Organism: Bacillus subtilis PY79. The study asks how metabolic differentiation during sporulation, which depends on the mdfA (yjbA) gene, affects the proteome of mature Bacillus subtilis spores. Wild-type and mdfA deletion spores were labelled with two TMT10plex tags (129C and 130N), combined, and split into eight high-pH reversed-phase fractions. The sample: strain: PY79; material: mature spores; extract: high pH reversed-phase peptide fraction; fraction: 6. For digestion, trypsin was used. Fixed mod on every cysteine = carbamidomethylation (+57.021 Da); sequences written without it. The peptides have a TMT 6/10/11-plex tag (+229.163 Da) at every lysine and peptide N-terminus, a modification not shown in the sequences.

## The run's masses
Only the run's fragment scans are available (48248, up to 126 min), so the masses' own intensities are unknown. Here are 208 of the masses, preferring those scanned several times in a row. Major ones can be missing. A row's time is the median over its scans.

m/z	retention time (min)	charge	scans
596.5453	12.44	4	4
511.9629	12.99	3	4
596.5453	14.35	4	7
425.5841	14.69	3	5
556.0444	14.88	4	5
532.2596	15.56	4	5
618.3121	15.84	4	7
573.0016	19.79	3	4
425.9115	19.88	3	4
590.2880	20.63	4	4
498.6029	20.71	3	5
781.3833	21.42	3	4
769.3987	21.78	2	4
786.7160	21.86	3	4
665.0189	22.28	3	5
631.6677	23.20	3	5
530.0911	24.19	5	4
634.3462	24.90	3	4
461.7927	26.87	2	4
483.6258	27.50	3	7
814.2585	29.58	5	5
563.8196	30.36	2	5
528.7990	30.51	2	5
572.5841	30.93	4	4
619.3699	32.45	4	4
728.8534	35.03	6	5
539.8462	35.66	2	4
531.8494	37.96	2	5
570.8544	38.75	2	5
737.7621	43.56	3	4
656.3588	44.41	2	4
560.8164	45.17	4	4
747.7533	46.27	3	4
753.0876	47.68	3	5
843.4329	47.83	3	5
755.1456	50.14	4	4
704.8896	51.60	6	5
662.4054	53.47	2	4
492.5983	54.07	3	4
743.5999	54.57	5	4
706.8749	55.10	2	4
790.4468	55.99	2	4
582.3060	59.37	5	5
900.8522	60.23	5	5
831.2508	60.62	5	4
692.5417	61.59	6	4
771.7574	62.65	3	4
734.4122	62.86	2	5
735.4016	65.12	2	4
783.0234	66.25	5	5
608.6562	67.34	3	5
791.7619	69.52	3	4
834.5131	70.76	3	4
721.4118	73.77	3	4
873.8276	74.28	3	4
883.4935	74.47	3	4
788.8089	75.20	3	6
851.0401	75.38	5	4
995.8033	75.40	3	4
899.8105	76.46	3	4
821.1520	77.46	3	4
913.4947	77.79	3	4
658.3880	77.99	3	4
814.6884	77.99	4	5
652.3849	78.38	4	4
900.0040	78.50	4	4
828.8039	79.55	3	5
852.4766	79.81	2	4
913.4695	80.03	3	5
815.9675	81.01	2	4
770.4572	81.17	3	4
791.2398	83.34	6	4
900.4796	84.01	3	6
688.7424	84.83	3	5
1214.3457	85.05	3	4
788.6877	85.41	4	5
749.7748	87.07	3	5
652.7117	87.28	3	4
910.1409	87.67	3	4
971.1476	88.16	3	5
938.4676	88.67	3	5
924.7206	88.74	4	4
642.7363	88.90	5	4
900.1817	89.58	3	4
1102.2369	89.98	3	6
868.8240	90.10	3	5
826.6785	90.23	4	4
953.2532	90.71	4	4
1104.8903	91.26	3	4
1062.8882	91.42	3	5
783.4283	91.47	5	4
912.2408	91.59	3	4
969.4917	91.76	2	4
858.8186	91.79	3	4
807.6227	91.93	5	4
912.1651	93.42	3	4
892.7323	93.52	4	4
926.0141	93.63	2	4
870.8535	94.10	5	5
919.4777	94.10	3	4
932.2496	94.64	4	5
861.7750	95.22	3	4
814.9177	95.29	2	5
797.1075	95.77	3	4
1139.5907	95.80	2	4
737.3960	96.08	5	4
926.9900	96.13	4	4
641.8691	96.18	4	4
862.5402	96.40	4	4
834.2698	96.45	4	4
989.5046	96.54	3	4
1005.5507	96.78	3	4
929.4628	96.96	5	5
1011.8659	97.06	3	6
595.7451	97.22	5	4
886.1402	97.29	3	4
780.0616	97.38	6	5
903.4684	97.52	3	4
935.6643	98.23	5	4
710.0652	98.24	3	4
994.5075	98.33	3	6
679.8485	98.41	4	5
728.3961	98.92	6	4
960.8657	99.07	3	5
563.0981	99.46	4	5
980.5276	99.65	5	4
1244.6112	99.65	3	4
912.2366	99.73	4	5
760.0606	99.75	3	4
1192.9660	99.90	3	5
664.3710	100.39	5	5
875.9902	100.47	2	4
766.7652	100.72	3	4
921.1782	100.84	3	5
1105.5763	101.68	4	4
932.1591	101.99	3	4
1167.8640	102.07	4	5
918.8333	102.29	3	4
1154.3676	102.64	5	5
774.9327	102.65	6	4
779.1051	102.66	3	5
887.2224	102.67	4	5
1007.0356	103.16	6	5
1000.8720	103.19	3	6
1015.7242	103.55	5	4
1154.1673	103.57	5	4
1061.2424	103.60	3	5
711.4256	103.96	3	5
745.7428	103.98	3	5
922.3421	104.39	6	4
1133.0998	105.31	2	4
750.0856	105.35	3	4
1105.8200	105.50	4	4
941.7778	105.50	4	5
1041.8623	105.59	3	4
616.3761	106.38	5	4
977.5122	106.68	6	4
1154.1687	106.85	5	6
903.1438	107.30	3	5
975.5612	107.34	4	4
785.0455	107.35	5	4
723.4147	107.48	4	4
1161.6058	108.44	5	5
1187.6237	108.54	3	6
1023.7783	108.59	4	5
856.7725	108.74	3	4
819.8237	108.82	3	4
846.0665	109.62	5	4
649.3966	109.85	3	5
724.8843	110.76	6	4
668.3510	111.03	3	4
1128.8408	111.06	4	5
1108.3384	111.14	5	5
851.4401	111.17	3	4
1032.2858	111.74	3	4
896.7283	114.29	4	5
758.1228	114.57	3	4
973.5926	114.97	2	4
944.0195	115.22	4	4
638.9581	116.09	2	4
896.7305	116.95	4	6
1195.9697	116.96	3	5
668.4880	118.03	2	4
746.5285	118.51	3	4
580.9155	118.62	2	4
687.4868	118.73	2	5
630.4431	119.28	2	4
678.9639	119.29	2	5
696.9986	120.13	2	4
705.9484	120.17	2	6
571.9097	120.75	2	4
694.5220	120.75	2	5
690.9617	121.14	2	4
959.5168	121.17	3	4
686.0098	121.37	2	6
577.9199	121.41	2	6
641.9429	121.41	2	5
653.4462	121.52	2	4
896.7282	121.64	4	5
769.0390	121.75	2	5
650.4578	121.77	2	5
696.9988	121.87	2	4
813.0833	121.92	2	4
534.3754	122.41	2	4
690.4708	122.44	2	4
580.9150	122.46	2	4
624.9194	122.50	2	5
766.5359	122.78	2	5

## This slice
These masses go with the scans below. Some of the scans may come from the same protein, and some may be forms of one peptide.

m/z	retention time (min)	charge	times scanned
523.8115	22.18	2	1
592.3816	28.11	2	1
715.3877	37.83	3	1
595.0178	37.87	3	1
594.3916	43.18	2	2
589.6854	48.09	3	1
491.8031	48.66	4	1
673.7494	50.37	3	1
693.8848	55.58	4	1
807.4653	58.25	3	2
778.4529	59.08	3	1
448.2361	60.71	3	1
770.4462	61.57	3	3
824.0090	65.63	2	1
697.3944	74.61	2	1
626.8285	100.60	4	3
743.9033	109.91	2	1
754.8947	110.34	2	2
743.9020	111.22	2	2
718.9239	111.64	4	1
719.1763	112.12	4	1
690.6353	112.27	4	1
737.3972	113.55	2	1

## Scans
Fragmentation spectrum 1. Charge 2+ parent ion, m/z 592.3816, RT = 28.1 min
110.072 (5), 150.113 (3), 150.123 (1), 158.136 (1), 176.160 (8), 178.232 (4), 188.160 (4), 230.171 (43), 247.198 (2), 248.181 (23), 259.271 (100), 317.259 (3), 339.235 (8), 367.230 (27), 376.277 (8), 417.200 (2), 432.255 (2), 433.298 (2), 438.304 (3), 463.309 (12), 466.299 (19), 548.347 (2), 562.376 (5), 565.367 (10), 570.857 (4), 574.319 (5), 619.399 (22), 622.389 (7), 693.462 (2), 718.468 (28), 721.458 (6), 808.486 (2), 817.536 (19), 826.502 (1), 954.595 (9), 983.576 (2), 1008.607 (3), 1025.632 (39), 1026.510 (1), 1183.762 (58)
Fragment annotation: 376.277 [y1 +K], 463.309 [y2 +S], 562.376 [y3 +V], 619.399 [y4 +G], 718.468 [y5 +V], 817.536 [y6 +V], 367.230 [b1 +H], 466.299 [b2 +V], 565.367 [b3 +V], 622.389 [b4 +G], 721.458 [b5 +V], 808.486 [b6 +S], 339.235 [a1], 438.304 [a2], 693.462 [a5], 1183.762 [prec], 110.072 [imm H], 230.171 [cleaved tag]
Matches: {"HVVGVSK": "99%"}

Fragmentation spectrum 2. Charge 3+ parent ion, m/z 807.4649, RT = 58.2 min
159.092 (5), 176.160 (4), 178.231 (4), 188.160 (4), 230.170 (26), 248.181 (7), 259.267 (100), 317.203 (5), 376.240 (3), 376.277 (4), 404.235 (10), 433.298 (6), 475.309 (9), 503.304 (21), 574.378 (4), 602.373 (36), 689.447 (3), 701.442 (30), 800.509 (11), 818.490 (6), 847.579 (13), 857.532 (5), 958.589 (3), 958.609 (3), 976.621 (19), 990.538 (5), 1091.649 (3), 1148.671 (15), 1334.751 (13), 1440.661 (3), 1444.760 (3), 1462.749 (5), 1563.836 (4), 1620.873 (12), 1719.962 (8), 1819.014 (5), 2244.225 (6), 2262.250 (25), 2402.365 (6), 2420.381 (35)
Fragment annotation: 376.277 [y1 +K], 433.298 [y2 +G], 847.579 [y4 +GK], 976.621 [y5 +E], 1091.649 [y6 +D], 1148.671 [y7 +G], 1334.751 [y8 +W], 1620.873 [y11 +GTQ], 1719.962 [y12 +V], 1819.014 [y13 +V], 317.203 [b1 +S], 404.235 [b2 +S], 503.304 [b3 +V], 602.373 [b4 +V], 701.442 [b5 +V], 800.509 [b6 +V], 857.532 [b7 +G], 1444.760 [b12], 958.609 [y5-H2O], 376.240 [a2], 475.309 [a3], 574.378 [a4], 2420.381 [prec], 159.092 [imm W], 230.170 [cleaved tag]
Matches: {"SSVVVVGTQWGDEGKGK": "99%"}

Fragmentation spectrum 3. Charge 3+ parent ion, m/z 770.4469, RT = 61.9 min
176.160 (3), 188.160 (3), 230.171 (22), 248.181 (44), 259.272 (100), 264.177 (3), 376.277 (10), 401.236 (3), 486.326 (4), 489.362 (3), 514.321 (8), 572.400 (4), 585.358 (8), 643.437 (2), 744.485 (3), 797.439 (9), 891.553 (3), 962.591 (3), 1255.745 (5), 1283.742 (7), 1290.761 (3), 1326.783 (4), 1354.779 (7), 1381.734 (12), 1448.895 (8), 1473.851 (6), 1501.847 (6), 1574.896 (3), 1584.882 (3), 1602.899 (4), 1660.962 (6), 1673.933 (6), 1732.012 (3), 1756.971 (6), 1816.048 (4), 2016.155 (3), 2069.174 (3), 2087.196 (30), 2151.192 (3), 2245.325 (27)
Fragment annotation: 376.277 [y1 +K], 489.362 [y2 +I], 401.236 [b3 +GGG], 514.321 [b4 +I], 585.358 [b5 +A], 797.439 [b7 +PD], 1283.742 [b9 +KE], 1354.779 [b10 +A], 1501.847 [b11 +F], 1602.899 [b12 +T], 1673.933 [b13 +A], 572.400 [y3-CH4SO], 643.437 [y4-CH4SO], 744.485 [y5-CH4SO], 891.553 [y6-CH4SO], 962.591 [y7-CH4SO], 1448.895 [y9-CH4SO], 1732.012 [y12-CH4SO], 1584.882 [b12-H2O], 1756.971 [b14-CH4SO], 486.326 [a4], 1255.745 [a9], 1326.783 [a10], 1473.851 [a11], 1574.896 [a12], 230.171 [cleaved tag]
Matches: {"GGGIAPDKEAFTAM[+15.9949]IK": "90%"}

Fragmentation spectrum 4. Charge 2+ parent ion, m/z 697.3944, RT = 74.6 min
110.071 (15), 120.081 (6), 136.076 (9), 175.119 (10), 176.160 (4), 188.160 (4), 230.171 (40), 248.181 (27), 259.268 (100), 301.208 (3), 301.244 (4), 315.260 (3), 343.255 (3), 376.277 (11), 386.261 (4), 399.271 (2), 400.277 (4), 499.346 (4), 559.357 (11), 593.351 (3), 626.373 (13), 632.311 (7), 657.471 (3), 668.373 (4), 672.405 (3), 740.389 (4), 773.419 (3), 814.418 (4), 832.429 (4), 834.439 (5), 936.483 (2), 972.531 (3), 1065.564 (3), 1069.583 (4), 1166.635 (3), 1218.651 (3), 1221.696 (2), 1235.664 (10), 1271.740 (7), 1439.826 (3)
Fragment annotation: 175.119 [y1 +R], 559.357 [y5], 386.261 [b2 +VG], 834.439 [b5 +WFD], 301.244 [a1], 120.081 [imm F], 230.171 [cleaved tag]
Matches: {"VGWFDSVVVR as its M+1 isotope": "45%"}

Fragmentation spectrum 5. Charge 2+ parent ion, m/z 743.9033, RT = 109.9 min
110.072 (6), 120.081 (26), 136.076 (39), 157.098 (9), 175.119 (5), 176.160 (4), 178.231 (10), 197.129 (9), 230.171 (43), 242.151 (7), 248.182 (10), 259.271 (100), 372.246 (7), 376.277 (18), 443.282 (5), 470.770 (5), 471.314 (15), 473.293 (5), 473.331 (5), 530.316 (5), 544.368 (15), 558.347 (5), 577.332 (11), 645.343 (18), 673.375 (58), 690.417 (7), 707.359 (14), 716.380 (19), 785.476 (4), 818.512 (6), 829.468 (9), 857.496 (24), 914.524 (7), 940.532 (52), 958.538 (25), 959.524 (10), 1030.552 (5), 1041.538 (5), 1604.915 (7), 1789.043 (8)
Fragment annotation: 372.246 [b2 +AA], 471.314 [b3 +V], 558.347 [b4 +S], 673.375 [b5 +D], 857.496 [b7 +AL], 958.538 [b8 +T], 940.532 [b8-H2O], 120.081 [imm F], 136.076 [imm Y], 230.171 [cleaved tag]
Matches: {"AAVSDALTYLFS": "99%"}

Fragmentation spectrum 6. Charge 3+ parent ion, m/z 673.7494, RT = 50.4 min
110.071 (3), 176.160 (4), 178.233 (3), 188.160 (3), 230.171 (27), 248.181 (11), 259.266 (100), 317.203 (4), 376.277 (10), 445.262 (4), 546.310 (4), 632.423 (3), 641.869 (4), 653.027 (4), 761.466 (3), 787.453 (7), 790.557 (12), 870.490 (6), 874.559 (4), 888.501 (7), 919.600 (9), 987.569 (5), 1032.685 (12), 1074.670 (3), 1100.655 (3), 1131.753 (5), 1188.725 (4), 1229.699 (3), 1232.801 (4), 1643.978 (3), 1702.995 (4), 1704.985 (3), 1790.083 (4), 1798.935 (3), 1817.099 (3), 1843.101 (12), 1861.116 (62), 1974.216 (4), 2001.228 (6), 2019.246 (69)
Fragment annotation: 376.277 [y1 +K], 790.557 [y3 +GK], 919.600 [y4 +E], 1032.685 [y5 +I], 1131.753 [y6 +V], 1232.801 [y7 +T], 317.203 [b1 +S], 445.262 [b2 +Q], 546.310 [b3 +T], 787.453 [b5 +QL], 888.501 [b6 +T], 987.569 [b7 +V], 1100.655 [b8 +I], 1229.699 [b9 +E], 1643.978 [b11 +GK], 870.490 [b6-H2O], 2019.246 [prec], 230.171 [cleaved tag]
Matches: {"SQTQLTVIEGKK": "99%"}

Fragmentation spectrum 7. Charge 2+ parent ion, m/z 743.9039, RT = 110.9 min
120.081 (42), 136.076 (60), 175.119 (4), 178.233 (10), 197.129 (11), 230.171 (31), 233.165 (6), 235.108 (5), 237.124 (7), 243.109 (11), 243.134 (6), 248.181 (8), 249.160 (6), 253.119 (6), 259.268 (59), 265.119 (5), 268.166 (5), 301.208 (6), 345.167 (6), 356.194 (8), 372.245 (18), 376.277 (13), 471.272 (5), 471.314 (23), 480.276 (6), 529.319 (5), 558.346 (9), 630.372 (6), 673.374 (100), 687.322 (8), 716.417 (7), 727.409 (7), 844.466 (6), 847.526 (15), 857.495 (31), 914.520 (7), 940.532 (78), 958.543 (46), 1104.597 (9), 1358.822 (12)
Same precursor as scan 5. The peaks in common include that scan's b2, b3, b4, b5, b7 and b8.
Fragment annotation: 253.119 [y2 +FS], 301.208 [b1 +A], 372.245 [b2 +A], 471.314 [b3 +V], 558.346 [b4 +S], 673.374 [b5 +D], 857.495 [b7 +AL], 958.543 [b8 +T], 235.108 [y2-H2O], 940.532 [b8-H2O], 237.124 [int. TY-CO], 265.119 [int. TY], 120.081 [imm F], 136.076 [imm Y], 230.171 [cleaved tag]
Matches: {"AAVSDALTYLFS": "99%"}

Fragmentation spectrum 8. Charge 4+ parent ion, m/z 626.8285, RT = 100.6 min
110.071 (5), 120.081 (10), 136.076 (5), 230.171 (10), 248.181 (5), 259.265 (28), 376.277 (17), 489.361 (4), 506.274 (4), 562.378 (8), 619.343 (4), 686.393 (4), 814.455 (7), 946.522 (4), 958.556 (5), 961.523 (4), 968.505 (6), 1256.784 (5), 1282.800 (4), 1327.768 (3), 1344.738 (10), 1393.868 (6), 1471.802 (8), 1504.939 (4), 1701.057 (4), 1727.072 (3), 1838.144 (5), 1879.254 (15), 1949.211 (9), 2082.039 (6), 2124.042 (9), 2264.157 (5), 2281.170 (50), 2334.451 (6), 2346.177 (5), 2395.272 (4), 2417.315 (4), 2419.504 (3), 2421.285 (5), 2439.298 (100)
Fragment annotation: none made
Matches: no peptide assigned

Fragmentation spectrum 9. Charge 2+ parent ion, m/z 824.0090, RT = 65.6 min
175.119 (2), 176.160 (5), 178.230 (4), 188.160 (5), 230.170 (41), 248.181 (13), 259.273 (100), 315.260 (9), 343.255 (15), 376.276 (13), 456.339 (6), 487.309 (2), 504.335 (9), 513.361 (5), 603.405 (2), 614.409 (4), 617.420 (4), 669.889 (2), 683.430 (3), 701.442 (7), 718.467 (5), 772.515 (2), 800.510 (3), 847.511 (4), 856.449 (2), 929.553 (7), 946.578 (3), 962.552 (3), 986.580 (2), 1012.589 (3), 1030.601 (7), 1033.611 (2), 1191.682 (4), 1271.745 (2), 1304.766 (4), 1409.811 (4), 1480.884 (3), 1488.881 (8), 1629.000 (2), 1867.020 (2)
Fragment annotation: 376.276 [y1 +K], 504.335 [y2 +Q], 617.420 [y3 +I], 718.467 [y4 +T], 847.511 [y5 +E], 946.578 [y6 +V], 1033.611 [y7 +S], 1191.682 [y9 +GT], 1304.766 [y10 +L], 343.255 [b1 +L], 456.339 [b2 +L], 513.361 [b3 +G], 614.409 [b4 +T], 701.442 [b5 +S], 800.510 [b6 +V], 929.553 [b7 +E], 1030.601 [b8 +T], 1271.745 [b10 +IQ], 487.309 [y2-NH3], 683.430 [b5-H2O], 1012.589 [b8-H2O], 315.260 [a1], 772.515 [a6], 230.170 [cleaved tag]
Matches: {"LLGTSVETIQK": "99%"}

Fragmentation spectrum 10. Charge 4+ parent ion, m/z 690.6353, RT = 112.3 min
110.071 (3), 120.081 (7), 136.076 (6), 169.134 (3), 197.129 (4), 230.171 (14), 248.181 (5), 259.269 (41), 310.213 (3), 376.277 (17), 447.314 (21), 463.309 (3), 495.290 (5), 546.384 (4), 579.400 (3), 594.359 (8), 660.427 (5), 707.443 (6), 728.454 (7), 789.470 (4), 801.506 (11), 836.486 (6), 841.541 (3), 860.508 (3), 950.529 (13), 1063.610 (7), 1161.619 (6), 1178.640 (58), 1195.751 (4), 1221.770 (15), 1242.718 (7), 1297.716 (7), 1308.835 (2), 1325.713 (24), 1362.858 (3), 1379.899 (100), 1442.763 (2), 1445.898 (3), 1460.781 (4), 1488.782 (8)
Fragment annotation: 376.277 [y1 +K], 447.314 [y2 +A], 546.384 [y3 +V], 660.427 [y4 +N], 789.470 [y5 +E], 860.508 [y6 +A], 495.290 [b2 +QH], 594.359 [b3 +V], 707.443 [b4 +L], 836.486 [b5 +E], 950.529 [b6 +N], 1063.610 [b7 +L], 1178.640 [b8 +D], 1325.713 [b9 +F], 1488.782 [b10 +Y], 1161.619 [b8-NH3], 1297.716 [a9], 1460.781 [a10], 110.071 [imm H], 120.081 [imm F], 136.076 [imm Y], 230.171 [cleaved tag]
Matches: {"QHVLENLDFYLGQLAENVAK": "99%"}

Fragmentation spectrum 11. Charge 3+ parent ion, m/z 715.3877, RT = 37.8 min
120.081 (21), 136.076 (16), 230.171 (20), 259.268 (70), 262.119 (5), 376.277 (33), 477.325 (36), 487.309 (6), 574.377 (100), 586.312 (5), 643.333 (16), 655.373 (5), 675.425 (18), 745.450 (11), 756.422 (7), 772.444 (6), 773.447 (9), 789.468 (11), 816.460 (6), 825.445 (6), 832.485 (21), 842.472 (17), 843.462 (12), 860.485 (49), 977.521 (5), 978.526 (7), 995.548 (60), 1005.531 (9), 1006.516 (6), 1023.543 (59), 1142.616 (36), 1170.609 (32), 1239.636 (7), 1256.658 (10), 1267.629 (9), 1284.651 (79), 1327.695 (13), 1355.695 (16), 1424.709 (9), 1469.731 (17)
Fragment annotation: 376.277 [y1 +K], 477.325 [y2 +T], 574.377 [y3 +P], 675.425 [y4 +T], 789.468 [y5 +N], 773.447 [b5], 860.485 [b6 +S], 1023.543 [b7 +Y], 1170.609 [b8 +F], 1284.651 [b9 +N], 1355.695 [b10 +A], 1469.731 [b11 +N], 772.444 [y5-NH3], 655.373 [b4-NH3], 756.422 [b5-NH3], 842.472 [b6-H2O], 1005.531 [b7-H2O], 1006.516 [b7-NH3], 1267.629 [b9-NH3], 745.450 [a5], 832.485 [a6], 995.548 [a7], 1142.616 [a8], 1256.658 [a9], 1327.695 [a10], 262.119 [int. FN], 120.081 [imm F], 136.076 [imm Y], 230.171 [cleaved tag]
Matches: {"RASQTSYFNANTPTK": "99%"}

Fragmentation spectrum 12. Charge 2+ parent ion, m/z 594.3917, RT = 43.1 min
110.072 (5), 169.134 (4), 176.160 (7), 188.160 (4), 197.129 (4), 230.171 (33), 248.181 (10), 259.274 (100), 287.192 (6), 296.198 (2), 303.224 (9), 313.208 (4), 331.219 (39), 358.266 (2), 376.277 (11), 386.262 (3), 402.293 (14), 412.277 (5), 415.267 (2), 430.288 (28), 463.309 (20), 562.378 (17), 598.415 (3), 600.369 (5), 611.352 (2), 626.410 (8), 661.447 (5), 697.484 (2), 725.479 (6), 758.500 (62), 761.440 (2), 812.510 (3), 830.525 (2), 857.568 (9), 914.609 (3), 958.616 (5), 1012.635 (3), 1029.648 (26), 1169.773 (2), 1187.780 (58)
Fragment annotation: 376.277 [y1 +K], 463.309 [y2 +S], 562.378 [y3 +V], 661.447 [y4 +V], 758.500 [y5 +P], 857.568 [y6 +V], 331.219 [b1 +T], 430.288 [b2 +V], 626.410 [b4 +PV], 725.479 [b5 +V], 812.510 [b6 +S], 358.266 [y1-H2O], 412.277 [b2-H2O], 303.224 [a1], 402.293 [a2], 598.415 [a4], 697.484 [a5], 1187.780 [prec], 169.134 [int. VP-CO], 197.129 [int. VP], 296.198 [int. VPV], 230.171 [cleaved tag]
Matches: {"TVPVVSK": "99%"}

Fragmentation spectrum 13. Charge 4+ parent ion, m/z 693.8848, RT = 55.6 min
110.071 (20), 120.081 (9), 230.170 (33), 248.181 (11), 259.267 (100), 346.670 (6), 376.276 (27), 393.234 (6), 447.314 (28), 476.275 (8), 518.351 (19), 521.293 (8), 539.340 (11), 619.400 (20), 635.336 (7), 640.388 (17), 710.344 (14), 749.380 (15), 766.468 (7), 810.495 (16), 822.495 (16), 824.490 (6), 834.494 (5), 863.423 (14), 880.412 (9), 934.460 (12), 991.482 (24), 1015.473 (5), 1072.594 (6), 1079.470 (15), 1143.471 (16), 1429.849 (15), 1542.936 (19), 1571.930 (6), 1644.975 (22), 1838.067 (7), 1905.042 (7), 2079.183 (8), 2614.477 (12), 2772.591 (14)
Fragment annotation: 376.276 [y1 +K], 539.340 [y2 +Y], 640.388 [y3 +T], 810.495 [y5 +GI], 1072.594 [y7 +FD], 1429.849 [y8 +K], 1542.936 [y9 +I], 822.495 [y10²⁺ +T], 1838.067 [y12 +GH], 393.234 [b1 +Y], 521.293 [b2 +Q], 635.336 [b4 +GG], 749.380 [b5 +N], 863.423 [b6 +N], 934.460 [b7 +A], 991.482 [b8 +G], 110.071 [imm H], 120.081 [imm F], 230.170 [cleaved tag]
Matches: {"YQGGNNAGHTIKFDGITYK as its M+1 isotope": "99%"}

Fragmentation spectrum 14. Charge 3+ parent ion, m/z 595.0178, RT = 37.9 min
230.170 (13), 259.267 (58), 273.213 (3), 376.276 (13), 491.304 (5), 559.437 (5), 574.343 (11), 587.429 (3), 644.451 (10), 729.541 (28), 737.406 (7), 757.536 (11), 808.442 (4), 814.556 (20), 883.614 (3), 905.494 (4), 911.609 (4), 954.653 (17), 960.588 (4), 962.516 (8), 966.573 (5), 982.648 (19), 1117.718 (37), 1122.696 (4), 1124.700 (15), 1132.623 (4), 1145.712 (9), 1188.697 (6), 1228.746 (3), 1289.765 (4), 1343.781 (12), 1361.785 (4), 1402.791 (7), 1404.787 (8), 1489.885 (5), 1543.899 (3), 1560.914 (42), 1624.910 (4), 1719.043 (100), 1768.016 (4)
Fragment annotation: 376.276 [y1 +K], 491.304 [y2 +D], 587.429 [b1 +K], 644.451 [b2 +G], 757.536 [b3 +I], 814.556 [b4 +G], 911.609 [b5 +P], 982.648 [b6 +A], 1145.712 [b7 +Y], 574.343 [y3-CH4SO], 737.406 [y4-CH4SO], 808.442 [y5-CH4SO], 905.494 [y6-CH4SO], 962.516 [y7-CH4SO], 1132.623 [y9-CH4SO], 1228.746 [b8-CH4SO], 1343.781 [b9-CH4SO], 559.437 [a1], 729.541 [a3], 883.614 [a5], 954.653 [a6], 1117.718 [a7], 230.170 [cleaved tag]
Matches: {"KGIGPAYM[+15.9949]DK": "99%"}

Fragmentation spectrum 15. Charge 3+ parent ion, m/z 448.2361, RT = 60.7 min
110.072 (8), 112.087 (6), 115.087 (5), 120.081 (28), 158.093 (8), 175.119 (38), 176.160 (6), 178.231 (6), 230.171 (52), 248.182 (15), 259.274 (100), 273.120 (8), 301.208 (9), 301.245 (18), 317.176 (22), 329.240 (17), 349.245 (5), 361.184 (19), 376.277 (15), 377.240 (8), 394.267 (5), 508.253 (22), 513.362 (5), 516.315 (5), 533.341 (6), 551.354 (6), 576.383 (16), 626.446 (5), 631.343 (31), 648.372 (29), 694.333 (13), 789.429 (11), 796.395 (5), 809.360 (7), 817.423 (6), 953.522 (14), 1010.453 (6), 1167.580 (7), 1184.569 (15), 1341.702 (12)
Fragment annotation: 175.119 [y1 +R], 361.184 [y3 +AD], 508.253 [y4 +F], 694.333 [y5 +W], 809.360 [y6 +D], 377.240 [b1 +F], 533.341 [b2 +R], 648.372 [b3 +D], 1167.580 [b7], 158.093 [y1-NH3], 273.120 [y2-NH3], 516.315 [b2-NH3], 631.343 [b3-NH3], 817.423 [b4-NH3], 349.245 [a1], 1341.702 [prec], 112.087 [imm R-NH3], 120.081 [imm F], 230.171 [cleaved tag]
Matches: {"FRDWFADR as its M+1 isotope": "99%"}

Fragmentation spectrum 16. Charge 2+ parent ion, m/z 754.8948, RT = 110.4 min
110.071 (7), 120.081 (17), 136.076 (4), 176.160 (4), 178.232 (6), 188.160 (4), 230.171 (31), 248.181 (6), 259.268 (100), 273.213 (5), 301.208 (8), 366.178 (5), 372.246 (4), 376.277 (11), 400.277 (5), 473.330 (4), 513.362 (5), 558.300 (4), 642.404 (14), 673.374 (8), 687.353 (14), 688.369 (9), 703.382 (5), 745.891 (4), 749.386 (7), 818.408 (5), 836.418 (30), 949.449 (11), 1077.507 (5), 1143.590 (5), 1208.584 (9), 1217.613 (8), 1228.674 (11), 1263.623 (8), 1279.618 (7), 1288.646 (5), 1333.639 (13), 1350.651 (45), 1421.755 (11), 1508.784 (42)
Fragment annotation: none made
Matches: unassigned

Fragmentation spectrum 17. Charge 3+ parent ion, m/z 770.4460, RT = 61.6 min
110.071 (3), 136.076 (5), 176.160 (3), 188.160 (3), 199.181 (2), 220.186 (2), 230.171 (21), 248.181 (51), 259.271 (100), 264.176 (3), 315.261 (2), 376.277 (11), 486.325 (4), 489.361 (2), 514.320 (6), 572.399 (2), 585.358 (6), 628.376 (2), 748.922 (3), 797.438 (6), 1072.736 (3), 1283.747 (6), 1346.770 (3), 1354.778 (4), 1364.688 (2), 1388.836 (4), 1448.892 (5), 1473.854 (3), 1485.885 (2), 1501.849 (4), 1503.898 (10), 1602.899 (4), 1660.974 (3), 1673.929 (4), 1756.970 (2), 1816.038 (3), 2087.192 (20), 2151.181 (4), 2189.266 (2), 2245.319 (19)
Same precursor as scan 3 and at about the same time. The peaks in common include scan 3's b7, b9, b10, b11, b12, b13, y1 and y2.
Fragment annotation: 376.277 [y1 +K], 489.361 [y2 +I], 514.320 [b4], 585.358 [b5 +A], 797.438 [b7 +PD], 1283.747 [b9 +KE], 1354.778 [b10 +A], 1501.849 [b11 +F], 1602.899 [b12 +T], 1673.929 [b13 +A], 572.399 [y3-CH4SO], 1448.892 [y9-CH4SO], 1660.974 [y11-CH4SO], 1756.970 [b14-CH4SO], 486.325 [a4], 1473.854 [a11], 230.171 [cleaved tag]
Matches: {"GGGIAPDKEAFTAM[+15.9949]IK": "90%"}

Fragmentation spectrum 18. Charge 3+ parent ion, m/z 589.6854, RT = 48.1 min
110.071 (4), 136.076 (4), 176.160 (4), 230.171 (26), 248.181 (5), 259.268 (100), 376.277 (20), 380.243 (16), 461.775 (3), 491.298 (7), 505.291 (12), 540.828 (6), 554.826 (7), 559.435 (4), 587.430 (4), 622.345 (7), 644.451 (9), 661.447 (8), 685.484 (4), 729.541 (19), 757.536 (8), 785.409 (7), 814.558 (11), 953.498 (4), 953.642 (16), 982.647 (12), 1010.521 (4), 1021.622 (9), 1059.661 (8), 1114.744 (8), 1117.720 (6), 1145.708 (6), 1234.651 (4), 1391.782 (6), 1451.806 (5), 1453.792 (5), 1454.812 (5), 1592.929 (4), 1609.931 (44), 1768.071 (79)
Compared with scan 14, the neutral mass is about 16.00 Da lighter. Recurring here: scan 14's b1, b2, b3, b4, b6, b7 and y1.
Fragment annotation: 376.277 [y1 +K], 622.345 [y3 +MD], 785.409 [y4 +Y], 953.498 [y6 +PA], 1010.521 [y7 +G], 587.430 [b1 +K], 644.451 [b2 +G], 757.536 [b3 +I], 814.558 [b4 +G], 982.647 [b6 +PA], 1145.708 [b7 +Y], 1391.782 [b9 +MD], 559.435 [a1], 729.541 [a3], 1117.720 [a7], 136.076 [imm Y], 230.171 [cleaved tag]
Matches: {"KGIGPAYMDK": "99%"}

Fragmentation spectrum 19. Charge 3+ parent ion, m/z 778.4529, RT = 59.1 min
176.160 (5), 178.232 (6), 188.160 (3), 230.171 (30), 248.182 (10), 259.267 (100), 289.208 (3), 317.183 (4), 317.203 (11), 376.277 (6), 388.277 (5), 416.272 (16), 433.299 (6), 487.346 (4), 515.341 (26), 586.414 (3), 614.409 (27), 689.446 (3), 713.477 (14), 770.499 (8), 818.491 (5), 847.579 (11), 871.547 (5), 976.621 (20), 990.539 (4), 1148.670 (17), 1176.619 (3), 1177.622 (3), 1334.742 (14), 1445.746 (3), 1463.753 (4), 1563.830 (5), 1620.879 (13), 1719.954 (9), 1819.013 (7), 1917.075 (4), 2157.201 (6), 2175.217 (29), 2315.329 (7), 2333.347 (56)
Against scan 2, the neutral mass is about 87.04 Da lighter. The peaks in common include that scan's y2, y4, y5, y7, y8, y11, y12 and y13. Shifted by that mass: scan 2's b3 to 416.272 (b2 here), b4 to 515.341 (b3 here), b5 to 614.409 (b4 here), b6 to 713.477 (b5 here), b7 to 770.499 (b6 here).
Fragment annotation: 376.277 [y1 +K], 433.299 [y2 +G], 847.579 [y4 +GK], 976.621 [y5 +E], 1148.670 [y7 +GD], 1334.742 [y8 +W], 1620.879 [y11 +GTQ], 1719.954 [y12 +V], 1819.013 [y13 +V], 317.203 [b1 +S], 416.272 [b2 +V], 515.341 [b3 +V], 614.409 [b4 +V], 713.477 [b5 +V], 770.499 [b6 +G], 871.547 [b7 +T], 289.208 [a1], 388.277 [a2], 487.346 [a3], 586.414 [a4], 2333.347 [prec], 230.171 [cleaved tag]
Matches: {"SVVVVGTQWGDEGKGK": "99%"}

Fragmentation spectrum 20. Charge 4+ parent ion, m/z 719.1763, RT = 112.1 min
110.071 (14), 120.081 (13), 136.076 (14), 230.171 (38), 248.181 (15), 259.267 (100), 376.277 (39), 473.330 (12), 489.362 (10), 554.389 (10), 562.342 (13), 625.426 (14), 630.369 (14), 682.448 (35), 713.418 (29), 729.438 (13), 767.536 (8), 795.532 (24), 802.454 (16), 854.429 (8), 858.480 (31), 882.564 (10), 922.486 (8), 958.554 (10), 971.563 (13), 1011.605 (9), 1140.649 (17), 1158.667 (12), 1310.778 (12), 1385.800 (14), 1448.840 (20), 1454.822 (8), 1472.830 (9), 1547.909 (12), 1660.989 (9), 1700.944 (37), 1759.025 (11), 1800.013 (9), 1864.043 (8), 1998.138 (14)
Fragment annotation: 376.277 [y1 +K], 489.362 [y2 +L], 958.554 [b7], 1158.667 [b9 +LS], 1385.800 [b11 +LN], 1472.830 [b12 +S], 1700.944 [b14 +ID], 1800.013 [b15 +V], 1454.822 [b12-H2O], 230.171 [cleaved tag]
Matches: {"RVSGITDLSLNSIDVLAGIETLK as its M+1 isotope": "90%"}

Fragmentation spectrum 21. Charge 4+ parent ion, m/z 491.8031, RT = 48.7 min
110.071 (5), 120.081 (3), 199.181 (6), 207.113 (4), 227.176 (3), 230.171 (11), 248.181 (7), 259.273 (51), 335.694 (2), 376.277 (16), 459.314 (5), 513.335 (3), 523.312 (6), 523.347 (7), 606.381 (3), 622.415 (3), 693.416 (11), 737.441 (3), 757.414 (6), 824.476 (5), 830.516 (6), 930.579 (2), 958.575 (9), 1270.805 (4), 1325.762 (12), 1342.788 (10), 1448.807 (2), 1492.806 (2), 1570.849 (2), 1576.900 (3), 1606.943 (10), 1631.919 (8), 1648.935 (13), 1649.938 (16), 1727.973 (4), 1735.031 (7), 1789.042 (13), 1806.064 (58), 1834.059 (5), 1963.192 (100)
Fragment annotation: 376.277 [y1 +K], 523.347 [y2 +F], 622.415 [y3 +V], 737.441 [y4 +D], 830.516 [b3 +NKE], 958.575 [b4 +Q], 1342.788 [b7 +IRD], 1325.762 [b7-NH3], 930.579 [a4], 120.081 [imm F], 230.171 [cleaved tag]
Matches: {"NKEQIRDVFK": "99%"}

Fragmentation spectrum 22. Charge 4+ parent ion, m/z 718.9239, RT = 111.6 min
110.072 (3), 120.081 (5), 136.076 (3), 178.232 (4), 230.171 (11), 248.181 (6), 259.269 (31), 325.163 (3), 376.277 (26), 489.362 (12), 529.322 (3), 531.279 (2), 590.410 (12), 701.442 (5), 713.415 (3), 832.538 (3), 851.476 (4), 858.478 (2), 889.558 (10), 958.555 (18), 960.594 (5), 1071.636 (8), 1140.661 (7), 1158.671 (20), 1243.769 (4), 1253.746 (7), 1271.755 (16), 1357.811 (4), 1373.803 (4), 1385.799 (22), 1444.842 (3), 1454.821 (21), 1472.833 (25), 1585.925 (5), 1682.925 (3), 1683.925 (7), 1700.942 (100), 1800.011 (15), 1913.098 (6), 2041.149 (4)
Fragment annotation: 376.277 [y1 +K], 489.362 [y2 +L], 590.410 [y3 +T], 832.538 [y5 +IE], 889.558 [y6 +G], 960.594 [y7 +A], 958.555 [b7], 1071.636 [b8 +L], 1158.671 [b9 +S], 1271.755 [b10 +L], 1385.799 [b11 +N], 1472.833 [b12 +S], 1585.925 [b13 +I], 1700.942 [b14 +D], 1800.011 [b15 +V], 1913.098 [b16 +L], 2041.149 [b18 +AG], 701.442 [y4-H2O], 1140.661 [b9-H2O], 1253.746 [b10-H2O], 1454.821 [b12-H2O], 1682.925 [b14-H2O], 1683.925 [b14-NH3], 1243.769 [a10], 1357.811 [a11], 1444.842 [a12], 230.171 [cleaved tag]
Matches: {"RVSGITDLSLNSIDVLAGIETLK": "99%"}

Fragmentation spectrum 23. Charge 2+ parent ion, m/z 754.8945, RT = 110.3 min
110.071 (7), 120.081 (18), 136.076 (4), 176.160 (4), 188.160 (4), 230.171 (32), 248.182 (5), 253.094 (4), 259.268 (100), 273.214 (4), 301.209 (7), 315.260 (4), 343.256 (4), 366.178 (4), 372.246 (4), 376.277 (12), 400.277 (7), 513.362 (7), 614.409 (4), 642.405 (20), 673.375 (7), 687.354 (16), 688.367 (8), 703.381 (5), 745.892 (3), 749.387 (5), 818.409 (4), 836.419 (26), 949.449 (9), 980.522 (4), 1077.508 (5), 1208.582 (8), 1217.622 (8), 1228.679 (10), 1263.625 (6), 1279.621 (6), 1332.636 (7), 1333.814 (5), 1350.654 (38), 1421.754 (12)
Fragment annotation: none made
Matches: no peptide assigned

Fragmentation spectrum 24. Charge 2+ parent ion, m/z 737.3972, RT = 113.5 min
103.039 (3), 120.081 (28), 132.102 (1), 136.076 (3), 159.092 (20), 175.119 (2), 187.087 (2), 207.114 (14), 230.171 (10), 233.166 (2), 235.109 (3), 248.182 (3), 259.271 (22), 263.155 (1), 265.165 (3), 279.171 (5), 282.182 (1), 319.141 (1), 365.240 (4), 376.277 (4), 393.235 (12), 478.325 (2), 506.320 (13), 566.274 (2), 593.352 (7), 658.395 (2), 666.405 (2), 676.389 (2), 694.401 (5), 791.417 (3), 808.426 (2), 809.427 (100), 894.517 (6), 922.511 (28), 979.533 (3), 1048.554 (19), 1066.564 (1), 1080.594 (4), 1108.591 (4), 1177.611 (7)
Fragment annotation: 132.102 [y1 +I], 279.171 [y2 +F], 393.235 [b1 +Y], 506.320 [b2 +L], 593.352 [b3 +S], 694.401 [b4 +T], 809.427 [b5 +D], 922.511 [b6 +L], 1108.591 [b7 +W], 676.389 [b4-H2O], 791.417 [b5-H2O], 1177.611 [b8-H2O], 365.240 [a1], 478.325 [a2], 666.405 [a4], 894.517 [a6], 1080.594 [a7], 207.114 [int. SF-CO], 235.109 [int. SF], 120.081 [imm F], 136.076 [imm Y], 159.092 [imm W], 230.171 [cleaved tag]
Matches: {"YLSTDLWSFI": "99%"}

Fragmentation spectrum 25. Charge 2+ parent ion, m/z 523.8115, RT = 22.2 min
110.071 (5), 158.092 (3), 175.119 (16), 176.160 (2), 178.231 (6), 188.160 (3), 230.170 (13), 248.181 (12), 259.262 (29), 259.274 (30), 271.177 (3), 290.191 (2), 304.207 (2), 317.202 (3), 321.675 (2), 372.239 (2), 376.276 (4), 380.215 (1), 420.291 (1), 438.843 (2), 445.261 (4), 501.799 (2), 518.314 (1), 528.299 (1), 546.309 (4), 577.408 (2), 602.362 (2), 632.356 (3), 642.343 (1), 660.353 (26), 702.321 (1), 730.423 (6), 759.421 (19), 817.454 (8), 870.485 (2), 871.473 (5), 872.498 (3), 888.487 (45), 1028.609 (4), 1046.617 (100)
Fragment annotation: 175.119 [y1 +R], 602.362 [y5], 730.423 [y6 +Q], 317.202 [b1 +S], 445.261 [b2 +Q], 546.309 [b3 +T], 660.353 [b4 +N], 759.421 [b5 +V], 872.498 [b6 +L], 158.092 [y1-NH3], 271.177 [y2-NH3], 528.299 [b3-H2O], 642.343 [b4-H2O], 518.314 [a3], 632.356 [a4], 1046.617 [prec], 230.170 [cleaved tag]
Matches: {"SQTNVLR": "99%"}

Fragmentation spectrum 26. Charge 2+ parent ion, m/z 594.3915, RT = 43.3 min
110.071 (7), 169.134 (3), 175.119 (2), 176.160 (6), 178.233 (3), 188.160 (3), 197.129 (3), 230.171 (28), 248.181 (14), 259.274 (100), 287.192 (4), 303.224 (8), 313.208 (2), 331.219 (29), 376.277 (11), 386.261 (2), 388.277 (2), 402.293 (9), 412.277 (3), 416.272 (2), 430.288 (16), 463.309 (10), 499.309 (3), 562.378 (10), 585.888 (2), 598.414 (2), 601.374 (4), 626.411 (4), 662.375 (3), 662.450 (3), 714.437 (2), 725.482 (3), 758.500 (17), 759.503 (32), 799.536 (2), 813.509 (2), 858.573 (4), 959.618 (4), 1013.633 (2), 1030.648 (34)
The same precursor as scan 12 and at about the same time. Shared peaks include scan 12's b1, b2, b4, b5, y1, y2, y3 and y5.
Fragment annotation: 376.277 [y1 +K], 463.309 [y2 +S], 562.378 [y3 +V], 758.500 [y5 +PV], 331.219 [b1 +T], 430.288 [b2 +V], 626.411 [b4 +PV], 725.482 [b5 +V], 412.277 [b2-H2O], 303.224 [a1], 402.293 [a2], 598.414 [a4], 230.171 [cleaved tag]
Matches: {"TVPVVSK": "99%"}

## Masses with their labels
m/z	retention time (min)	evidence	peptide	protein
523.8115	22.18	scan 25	SQTNVLR	purA
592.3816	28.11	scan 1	HVVGVSK	purA
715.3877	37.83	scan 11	RASQTSYFNANTPTK	resD
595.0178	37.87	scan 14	KGIGPAYM[+15.9949]DK	purA
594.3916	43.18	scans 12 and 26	TVPVVSK	carB
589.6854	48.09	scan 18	KGIGPAYMDK	purA
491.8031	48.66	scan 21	NKEQIRDVFK	lutB
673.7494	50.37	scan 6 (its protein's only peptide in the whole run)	SQTQLTVIEGKK	yqhP (rests on one peptide)
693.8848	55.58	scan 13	YQGGNNAGHTIKFDGITYK as its M+1 isotope	purA
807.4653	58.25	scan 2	SSVVVVGTQWGDEGKGK	purA
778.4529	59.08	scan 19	SVVVVGTQWGDEGKGK	purA
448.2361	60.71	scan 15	FRDWFADR as its M+1 isotope	lutB
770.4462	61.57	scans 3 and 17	GGGIAPDKEAFTAM[+15.9949]IK	carB
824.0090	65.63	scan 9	LLGTSVETIQK	carB
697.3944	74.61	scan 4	VGWFDSVVVR as its M+1 isotope (only a guess)	purA, if the peptide is right
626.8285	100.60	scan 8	unknown	-
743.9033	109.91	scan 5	AAVSDALTYLFS	cgoX
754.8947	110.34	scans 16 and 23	unknown	-
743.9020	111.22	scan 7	AAVSDALTYLFS	cgoX
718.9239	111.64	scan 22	RVSGITDLSLNSIDVLAGIETLK	purA
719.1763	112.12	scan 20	RVSGITDLSLNSIDVLAGIETLK as its M+1 isotope	purA
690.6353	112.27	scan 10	QHVLENLDFYLGQLAENVAK	lutB
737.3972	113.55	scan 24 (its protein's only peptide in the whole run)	YLSTDLWSFI	ytkP (rests on one peptide)

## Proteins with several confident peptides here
- Scans 1, 2, 13, 14, 18, 19, 20, 22 and 25: 7 peptides of Adenylosuccinate synthetase (purA, P29726). These scans cover residues 2-18, 33-51, 130-139, 260-266, 319-341 and 418-424 of its 430 residues. Scan 4 may belong here too.
- Scans 3, 9, 12, 17 and 26: 3 peptides of Carbamoyl phosphate synthase arginine-specific large chain (carB, P18185). These scans cover residues 115-125, 178-193 and 842-848 of its 1030 residues.
- Scans 10, 15 and 21: 3 peptides of Lactate utilization protein B (lutB, O07021). These scans cover residues 60-79, 162-171 and 462-469 of its 479 residues.